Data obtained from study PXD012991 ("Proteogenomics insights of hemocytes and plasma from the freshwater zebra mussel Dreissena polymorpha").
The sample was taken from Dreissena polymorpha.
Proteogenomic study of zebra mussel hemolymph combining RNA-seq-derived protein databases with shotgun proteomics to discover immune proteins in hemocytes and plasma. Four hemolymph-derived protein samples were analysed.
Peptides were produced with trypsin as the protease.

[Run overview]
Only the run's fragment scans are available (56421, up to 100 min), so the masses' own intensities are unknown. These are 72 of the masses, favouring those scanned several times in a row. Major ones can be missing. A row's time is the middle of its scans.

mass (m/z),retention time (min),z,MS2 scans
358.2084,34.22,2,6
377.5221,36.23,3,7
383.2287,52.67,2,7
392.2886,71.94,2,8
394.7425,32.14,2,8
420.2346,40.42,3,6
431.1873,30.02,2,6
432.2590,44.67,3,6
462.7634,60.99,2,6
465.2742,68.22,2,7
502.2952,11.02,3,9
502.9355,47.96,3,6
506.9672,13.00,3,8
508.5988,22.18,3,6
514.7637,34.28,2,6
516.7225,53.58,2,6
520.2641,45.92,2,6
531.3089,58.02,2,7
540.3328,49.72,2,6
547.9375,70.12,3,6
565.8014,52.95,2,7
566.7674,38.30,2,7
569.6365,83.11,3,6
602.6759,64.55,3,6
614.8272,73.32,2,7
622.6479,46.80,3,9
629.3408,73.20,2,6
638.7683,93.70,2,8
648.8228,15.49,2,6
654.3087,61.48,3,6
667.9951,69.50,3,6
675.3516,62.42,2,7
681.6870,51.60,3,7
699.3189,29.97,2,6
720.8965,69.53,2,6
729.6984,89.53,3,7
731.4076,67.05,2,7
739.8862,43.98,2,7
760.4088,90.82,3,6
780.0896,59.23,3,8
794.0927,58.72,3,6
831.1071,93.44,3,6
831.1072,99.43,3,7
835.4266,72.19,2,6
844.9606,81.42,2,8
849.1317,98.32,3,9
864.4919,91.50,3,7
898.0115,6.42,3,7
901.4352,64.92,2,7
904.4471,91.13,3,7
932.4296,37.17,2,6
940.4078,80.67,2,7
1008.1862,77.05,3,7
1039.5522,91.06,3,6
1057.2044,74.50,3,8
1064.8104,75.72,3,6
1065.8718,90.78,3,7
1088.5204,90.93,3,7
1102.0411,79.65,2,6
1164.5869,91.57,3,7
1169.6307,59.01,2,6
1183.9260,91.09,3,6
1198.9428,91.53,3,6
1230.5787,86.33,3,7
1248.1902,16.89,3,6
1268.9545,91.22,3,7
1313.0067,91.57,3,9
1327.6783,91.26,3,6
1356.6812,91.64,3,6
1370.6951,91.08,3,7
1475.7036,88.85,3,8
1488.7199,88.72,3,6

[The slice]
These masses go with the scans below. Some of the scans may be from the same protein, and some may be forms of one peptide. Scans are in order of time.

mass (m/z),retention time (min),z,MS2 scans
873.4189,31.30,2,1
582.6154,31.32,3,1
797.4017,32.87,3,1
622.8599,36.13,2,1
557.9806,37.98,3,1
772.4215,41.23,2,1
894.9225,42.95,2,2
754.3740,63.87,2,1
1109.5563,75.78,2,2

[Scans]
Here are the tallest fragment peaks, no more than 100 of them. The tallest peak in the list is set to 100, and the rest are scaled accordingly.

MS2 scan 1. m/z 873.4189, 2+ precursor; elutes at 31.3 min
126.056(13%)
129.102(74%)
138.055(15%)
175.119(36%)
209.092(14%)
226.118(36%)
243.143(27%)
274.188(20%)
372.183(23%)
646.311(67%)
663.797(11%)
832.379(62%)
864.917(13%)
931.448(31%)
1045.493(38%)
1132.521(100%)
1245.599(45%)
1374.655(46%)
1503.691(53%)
Interpreted peaks:
175.119 → y1
274.188 → y2
646.311 → y5
832.379 → y7
931.448 → y8
1045.493 → y9
1132.521 → y10
1245.599 → y11
1374.655 → y12
1503.691 → y13
243.143 → b2
372.183 → b3
226.118 → b2-17
663.797 → b12-17^2
864.917 → precursor-17^2
Candidate: NKEELSNVADNEEVR, 99%
Source protein: VWFA domain-containing protein (DPMN_101876, A0A9D4LI89)

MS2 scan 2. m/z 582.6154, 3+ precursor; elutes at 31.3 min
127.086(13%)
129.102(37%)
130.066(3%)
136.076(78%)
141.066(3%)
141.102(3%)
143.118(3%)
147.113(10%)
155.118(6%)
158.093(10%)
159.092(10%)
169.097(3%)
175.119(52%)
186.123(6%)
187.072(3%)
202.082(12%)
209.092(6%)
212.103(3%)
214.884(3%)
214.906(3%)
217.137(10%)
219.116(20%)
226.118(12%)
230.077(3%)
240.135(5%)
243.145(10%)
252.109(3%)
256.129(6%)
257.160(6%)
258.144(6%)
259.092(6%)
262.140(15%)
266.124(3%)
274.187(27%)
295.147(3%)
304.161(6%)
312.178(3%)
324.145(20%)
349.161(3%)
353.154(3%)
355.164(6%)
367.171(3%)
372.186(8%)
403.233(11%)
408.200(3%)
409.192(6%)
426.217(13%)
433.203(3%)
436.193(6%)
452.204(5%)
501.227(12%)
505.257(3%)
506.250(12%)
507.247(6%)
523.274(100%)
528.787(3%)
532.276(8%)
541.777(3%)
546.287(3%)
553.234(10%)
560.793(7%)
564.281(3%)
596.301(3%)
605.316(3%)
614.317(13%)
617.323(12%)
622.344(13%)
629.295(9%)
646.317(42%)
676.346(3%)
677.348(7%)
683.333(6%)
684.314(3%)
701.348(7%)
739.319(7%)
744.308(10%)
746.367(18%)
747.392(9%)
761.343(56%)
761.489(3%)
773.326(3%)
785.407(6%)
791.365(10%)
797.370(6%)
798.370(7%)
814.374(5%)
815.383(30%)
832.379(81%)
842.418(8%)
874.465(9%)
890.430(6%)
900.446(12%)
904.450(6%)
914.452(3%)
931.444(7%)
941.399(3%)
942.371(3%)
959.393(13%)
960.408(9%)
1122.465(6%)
The same neutral mass as scan 1, in a different charge state and at about the same time. Shared peaks include scan 1's b2, b3, y1, y2, y5, y7 and y8.
Interpreted peaks:
175.119 → y1
274.187 → y2
403.233 → y3
532.276 → y4
646.317 → y5
761.343 → y6
832.379 → y7
931.444 → y8
243.145 → b2
372.186 → b3
501.227 → b4
614.317 → b5
701.348 → b6
815.383 → b7
408.200 → b7^2
914.452 → b8
158.093 → y1-17
257.160 → y2-17
629.295 → y5-17
744.308 → y6-17
814.374 → y7-18
226.118 → b2-17
355.164 → b3-17
596.301 → b5-18
683.333 → b6-18
684.314 → b6-17
797.370 → b7-18
798.370 → b7-17
187.072 → internal AD
202.082 → internal SN
230.077 → internal DN
240.135 → internal KE-18
258.144 → internal KE
259.092 → internal EE
Candidate: NKEELSNVADNEEVR, 98%
Source protein: VWFA domain-containing protein (DPMN_101876, A0A9D4LI89)

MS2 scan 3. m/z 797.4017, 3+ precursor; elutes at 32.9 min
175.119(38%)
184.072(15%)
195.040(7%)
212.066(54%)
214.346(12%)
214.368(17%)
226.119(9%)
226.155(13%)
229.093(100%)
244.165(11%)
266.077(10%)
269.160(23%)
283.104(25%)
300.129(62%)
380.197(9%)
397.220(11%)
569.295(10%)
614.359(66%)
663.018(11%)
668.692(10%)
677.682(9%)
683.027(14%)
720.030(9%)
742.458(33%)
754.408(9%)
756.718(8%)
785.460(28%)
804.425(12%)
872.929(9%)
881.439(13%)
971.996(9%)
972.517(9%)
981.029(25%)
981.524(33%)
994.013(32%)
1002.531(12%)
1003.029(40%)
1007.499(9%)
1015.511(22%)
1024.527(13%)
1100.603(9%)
Interpreted peaks: none made
Candidate: none found

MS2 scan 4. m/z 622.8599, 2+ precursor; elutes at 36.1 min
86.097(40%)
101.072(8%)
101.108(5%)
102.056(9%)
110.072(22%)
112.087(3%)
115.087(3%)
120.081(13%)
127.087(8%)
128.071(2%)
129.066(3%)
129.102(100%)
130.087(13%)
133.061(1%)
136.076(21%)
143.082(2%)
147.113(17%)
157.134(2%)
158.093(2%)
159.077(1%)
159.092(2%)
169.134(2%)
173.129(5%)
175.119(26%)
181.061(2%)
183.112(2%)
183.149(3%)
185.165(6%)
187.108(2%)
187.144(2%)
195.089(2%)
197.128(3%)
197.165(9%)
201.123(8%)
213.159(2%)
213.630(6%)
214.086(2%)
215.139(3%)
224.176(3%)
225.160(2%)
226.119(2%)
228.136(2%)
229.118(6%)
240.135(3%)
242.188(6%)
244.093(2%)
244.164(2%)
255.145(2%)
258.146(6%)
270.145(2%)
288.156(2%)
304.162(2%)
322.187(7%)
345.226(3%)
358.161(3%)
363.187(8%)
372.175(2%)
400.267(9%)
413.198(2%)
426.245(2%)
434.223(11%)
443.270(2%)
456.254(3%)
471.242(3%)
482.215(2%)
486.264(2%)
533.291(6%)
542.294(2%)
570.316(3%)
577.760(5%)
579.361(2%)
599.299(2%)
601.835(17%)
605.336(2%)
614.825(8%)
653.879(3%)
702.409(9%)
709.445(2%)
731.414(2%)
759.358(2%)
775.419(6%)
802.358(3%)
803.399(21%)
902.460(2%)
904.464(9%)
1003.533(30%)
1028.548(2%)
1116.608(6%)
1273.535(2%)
Interpreted peaks:
147.113 → y1
363.187 → y3
434.223 → y4
533.291 → y5
775.419 → y7
904.464 → y8
1003.533 → y9
1116.608 → y10
242.188 → b2
129.102 → y1-18
130.087 → y1-17
258.146 → y2-18
224.176 → b2-18
225.160 → b2-17
101.108 → a1
358.161 → internal VEE
372.175 → internal EEI
471.242 → internal IVEE
86.097 → L/I immonium
102.056 → E immonium
Candidate: KIVEEIVASEK, 99%
Source protein: VWFA domain-containing protein (DPMN_101876, A0A9D4LI89)

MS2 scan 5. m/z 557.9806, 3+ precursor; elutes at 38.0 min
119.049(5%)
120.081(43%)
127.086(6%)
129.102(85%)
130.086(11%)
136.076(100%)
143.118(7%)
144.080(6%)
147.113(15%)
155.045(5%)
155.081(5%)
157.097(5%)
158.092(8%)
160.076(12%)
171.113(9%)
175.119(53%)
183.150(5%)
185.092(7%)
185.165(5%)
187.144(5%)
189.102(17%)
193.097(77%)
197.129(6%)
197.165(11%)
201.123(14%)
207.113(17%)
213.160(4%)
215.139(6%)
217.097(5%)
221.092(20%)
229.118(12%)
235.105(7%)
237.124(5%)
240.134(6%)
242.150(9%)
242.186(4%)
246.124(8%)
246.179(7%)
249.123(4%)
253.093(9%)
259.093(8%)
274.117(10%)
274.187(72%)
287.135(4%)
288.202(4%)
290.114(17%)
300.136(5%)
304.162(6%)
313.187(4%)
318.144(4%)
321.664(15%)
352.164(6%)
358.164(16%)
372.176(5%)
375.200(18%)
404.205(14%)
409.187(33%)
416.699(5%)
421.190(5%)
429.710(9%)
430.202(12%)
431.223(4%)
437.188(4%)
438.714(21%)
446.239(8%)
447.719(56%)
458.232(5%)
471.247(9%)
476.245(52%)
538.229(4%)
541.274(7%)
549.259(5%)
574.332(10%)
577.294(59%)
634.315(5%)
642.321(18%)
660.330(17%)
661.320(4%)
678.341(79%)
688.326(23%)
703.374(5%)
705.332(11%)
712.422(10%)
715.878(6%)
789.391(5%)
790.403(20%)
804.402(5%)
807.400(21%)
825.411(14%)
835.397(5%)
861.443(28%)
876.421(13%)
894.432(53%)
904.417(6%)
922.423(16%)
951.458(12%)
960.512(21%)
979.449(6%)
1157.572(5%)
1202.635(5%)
Against scan 4, this peptide measures about 427.21 Da heavier. Recurring here: that scan's b2. Shifted by that mass: that scan's y1 to 574.332 (y5 here), y3 to 790.403 (y7 here), y4 to 861.443 (y8 here), y5 to 960.512 (y9 here), y7 to 1202.635 (y11 here).
Interpreted peaks:
175.119 → y1
274.187 → y2
446.239 → y4
574.332 → y5
703.374 → y6
790.403 → y7
861.443 → y8
431.223 → y8^2
960.512 → y9
1202.635 → y11
715.878 → y13^2
242.186 → b2
712.422 → b6
158.092 → y1-17
Candidate: KIVEEIVASEKGDVR, 99%
Source protein: VWFA domain-containing protein (DPMN_101876, A0A9D4LI89)
Likely co-fragmented peptide: GLAAVGNINC[Carbamidomethyl]K, charge 2, m/z 558.80; its peaks: y1 147.113, b2 171.113, b3 242.150, b4 313.187, y6 705.332, y7 804.402

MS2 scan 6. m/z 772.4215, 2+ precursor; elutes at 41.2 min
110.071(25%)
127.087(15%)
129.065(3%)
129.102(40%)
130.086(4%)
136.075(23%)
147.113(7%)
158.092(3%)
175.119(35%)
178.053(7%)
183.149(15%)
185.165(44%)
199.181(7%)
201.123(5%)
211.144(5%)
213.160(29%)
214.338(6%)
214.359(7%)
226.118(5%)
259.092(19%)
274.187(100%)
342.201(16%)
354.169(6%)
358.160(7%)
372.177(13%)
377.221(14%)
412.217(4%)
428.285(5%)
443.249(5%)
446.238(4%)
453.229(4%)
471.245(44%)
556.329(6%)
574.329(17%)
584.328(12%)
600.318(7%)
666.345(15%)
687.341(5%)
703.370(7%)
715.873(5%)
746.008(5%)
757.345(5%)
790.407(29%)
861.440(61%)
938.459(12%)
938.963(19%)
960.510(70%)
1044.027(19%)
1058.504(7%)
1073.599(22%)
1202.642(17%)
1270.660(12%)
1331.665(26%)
Compared with scan 5, this peptide measures about 128.09 Da lighter. Recurring here: scan 5's y4, y5, y6, y7, y8, y9, y11 and y13^2. Moved by the same mass: scan 5's b6 to 584.328 (b5 here).
Interpreted peaks:
175.119 → y1
274.187 → y2
446.238 → y4
574.329 → y5
703.370 → y6
790.407 → y7
861.440 → y8
960.510 → y9
1073.599 → y10
1202.642 → y11
1331.665 → y12
666.345 → y12^2
715.873 → y13^2
213.160 → b2
342.201 → b3
471.245 → b4
584.328 → b5
1270.660 → b12
158.092 → y1-17
556.329 → y5-18
453.229 → b4-18
185.165 → a2
443.249 → a4
259.092 → internal EE
358.160 → internal VEE
372.177 → internal EEI
Candidate: IVEEIVASEKGDVR, 99%
Source protein: VWFA domain-containing protein (DPMN_101876, A0A9D4LI89)

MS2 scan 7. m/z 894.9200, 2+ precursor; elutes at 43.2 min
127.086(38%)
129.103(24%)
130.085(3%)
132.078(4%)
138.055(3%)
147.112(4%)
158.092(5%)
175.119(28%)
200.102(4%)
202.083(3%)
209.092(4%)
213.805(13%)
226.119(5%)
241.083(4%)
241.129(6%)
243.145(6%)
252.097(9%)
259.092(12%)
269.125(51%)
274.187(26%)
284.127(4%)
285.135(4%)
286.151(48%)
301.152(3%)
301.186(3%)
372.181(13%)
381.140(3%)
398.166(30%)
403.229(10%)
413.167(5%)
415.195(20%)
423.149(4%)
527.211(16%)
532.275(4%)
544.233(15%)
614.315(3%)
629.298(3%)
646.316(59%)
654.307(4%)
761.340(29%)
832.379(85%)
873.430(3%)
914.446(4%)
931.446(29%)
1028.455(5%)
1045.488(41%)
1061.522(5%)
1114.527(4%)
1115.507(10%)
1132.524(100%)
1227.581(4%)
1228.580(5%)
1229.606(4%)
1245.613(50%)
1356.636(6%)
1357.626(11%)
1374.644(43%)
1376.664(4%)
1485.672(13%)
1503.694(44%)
Compared with scan 2, the neutral mass is about 43.00 Da heavier. Shared peaks include that scan's y1, y2, y3, y4, y5, y6, y7 and y8. Moved by the same mass: that scan's b2 to 286.151, b3 to 415.195, b4 to 544.233.
Interpreted peaks:
175.119 → y1
274.187 → y2
403.229 → y3
532.275 → y4
646.316 → y5
761.340 → y6
832.379 → y7
931.446 → y8
1045.488 → y9
1132.524 → y10
1245.613 → y11
1374.644 → y12
1503.694 → y13
286.151 → b2
415.195 → b3
544.233 → b4
629.298 → b11^2
158.092 → y1-17
1028.455 → y9-17
1114.527 → y10-18
1115.507 → y10-17
1227.581 → y11-18
1228.580 → y11-17
1356.636 → y12-18
1357.626 → y12-17
1485.672 → y13-18
269.125 → b2-17
398.166 → b3-17
527.211 → b4-17
202.083 → internal SN
241.083 → internal EE-18
259.092 → internal EE
301.152 → internal K[Carbamyl]E
Candidate: NK[Carbamyl]EELSNVADNEEVR, 90%
Source protein: VWFA domain-containing protein (DPMN_101876, A0A9D4LI89)

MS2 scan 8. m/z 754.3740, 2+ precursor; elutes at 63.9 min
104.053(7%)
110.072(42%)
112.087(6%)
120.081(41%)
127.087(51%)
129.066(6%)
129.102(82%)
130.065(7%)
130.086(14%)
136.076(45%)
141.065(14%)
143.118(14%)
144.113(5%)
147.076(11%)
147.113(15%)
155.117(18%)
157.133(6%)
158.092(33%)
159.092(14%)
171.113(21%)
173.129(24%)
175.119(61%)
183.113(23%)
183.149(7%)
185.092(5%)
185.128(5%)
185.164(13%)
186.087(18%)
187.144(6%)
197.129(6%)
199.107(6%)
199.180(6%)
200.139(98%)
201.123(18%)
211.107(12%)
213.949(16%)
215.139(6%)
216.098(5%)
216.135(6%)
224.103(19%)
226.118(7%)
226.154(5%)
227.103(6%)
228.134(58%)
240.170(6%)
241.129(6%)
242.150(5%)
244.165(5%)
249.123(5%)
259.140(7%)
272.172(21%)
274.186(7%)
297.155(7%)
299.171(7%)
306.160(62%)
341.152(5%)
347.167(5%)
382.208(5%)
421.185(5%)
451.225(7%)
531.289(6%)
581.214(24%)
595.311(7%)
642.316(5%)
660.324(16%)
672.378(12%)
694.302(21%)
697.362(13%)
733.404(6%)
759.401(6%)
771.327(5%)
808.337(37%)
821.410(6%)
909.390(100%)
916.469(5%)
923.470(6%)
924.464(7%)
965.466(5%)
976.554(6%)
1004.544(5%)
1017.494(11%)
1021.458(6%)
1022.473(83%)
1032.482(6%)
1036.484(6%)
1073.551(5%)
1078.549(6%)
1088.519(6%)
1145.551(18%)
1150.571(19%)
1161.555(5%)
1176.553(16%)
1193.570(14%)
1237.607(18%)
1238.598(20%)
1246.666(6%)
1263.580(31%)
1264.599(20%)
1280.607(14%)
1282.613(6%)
Interpreted peaks:
175.119 → y1
306.160 → y2
421.185 → y3
581.214 → y4
694.302 → y5
808.337 → y6
909.390 → y7
1022.473 → y8
1193.570 → y9
1280.607 → y10
228.134 → b2
158.092 → y1-17
1176.553 → y9-17
1263.580 → y10-17
211.107 → b2-17
297.155 → b3-18
200.139 → a2
173.129 → internal LS-28
183.113 → internal LS-18
187.144 → internal LT-28
197.129 → internal LT-18
201.123 → internal LS
215.139 → internal LT
216.098 → internal TN
241.129 → internal SK[Carbamyl]-18
259.140 → internal SK[Carbamyl]
104.053 → M immonium
112.087 → R-17 immonium
Candidate: NLSK[Carbamyl]LTNLC[Carbamidomethyl]DMR, 90%
Source protein: VWFA domain-containing protein (DPMN_101876, A0A9D4LI89)

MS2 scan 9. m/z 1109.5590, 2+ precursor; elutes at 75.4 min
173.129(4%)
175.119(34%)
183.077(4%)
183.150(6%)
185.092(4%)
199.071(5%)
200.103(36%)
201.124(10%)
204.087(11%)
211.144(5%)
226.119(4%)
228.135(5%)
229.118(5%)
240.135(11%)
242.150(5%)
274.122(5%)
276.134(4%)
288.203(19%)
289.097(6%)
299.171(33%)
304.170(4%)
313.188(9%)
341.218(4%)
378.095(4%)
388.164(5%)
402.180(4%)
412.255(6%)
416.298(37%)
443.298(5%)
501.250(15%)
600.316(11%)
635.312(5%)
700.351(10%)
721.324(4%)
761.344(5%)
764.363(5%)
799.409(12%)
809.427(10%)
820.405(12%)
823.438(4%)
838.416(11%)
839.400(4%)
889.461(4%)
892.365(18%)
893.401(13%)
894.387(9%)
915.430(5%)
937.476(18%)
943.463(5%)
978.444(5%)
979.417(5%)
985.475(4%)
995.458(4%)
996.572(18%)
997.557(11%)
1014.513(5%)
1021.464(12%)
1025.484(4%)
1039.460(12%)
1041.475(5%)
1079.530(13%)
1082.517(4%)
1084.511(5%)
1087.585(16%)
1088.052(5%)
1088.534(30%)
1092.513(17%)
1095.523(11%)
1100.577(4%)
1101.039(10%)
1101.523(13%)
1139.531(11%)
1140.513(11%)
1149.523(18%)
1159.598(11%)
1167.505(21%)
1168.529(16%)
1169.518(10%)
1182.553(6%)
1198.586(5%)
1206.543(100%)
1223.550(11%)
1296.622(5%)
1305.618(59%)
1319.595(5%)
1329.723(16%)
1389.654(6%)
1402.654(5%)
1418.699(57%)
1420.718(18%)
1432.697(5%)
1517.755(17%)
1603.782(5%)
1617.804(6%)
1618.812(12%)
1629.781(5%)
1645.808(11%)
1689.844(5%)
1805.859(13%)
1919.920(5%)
Interpreted peaks:
175.119 → y1
635.312 → y5
764.363 → y6
893.401 → y7
1021.464 → y8
1092.513 → y9
1149.523 → y10
1206.543 → y11
1305.618 → y12
1418.699 → y13
1517.755 → y14
1645.808 → y15
1805.859 → y16
200.103 → b2
299.171 → b3
412.255 → b4
700.351 → b6
799.409 → b7
183.077 → b2-17
341.218 → internal QVL
388.164 → internal C[Carbamidomethyl]QV
402.180 → internal LC[Carbamidomethyl]Q
501.250 → internal QVLC[Carbamidomethyl]
Candidate: AQVLC[Carbamidomethyl]QVIVGGAQEEMSLER via the M+1 peak, 99%
Source protein: VWFA domain-containing protein (DPMN_101876, A0A9D4LI89)

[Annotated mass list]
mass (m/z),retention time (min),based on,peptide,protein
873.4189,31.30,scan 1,NKEELSNVADNEEVR,VWFA domain-containing protein (A0A9D4LI89)
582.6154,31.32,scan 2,NKEELSNVADNEEVR,VWFA domain-containing protein (A0A9D4LI89)
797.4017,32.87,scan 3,unlabelled,-
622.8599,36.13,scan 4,KIVEEIVASEK,VWFA domain-containing protein (A0A9D4LI89)
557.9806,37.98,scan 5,KIVEEIVASEKGDVR,VWFA domain-containing protein (A0A9D4LI89)
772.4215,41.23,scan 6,IVEEIVASEKGDVR,VWFA domain-containing protein (A0A9D4LI89)
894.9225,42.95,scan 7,NK[Carbamyl]EELSNVADNEEVR,VWFA domain-containing protein (A0A9D4LI89)
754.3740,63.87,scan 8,NLSK[Carbamyl]LTNLC[Carbamidomethyl]DMR,VWFA domain-containing protein (A0A9D4LI89)
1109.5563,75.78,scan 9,AQVLC[Carbamidomethyl]QVIVGGAQEEMSLER via the M+1 peak,VWFA domain-containing protein (A0A9D4LI89)

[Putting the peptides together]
- Scans 1, 2, 4, 5, 6, 7, 8 and 9: 6 peptides of VWFA domain-containing protein (DPMN_101876, A0A9D4LI89). These scans cover residues 48-62, 206-225 and 270-296 of its 407 residues.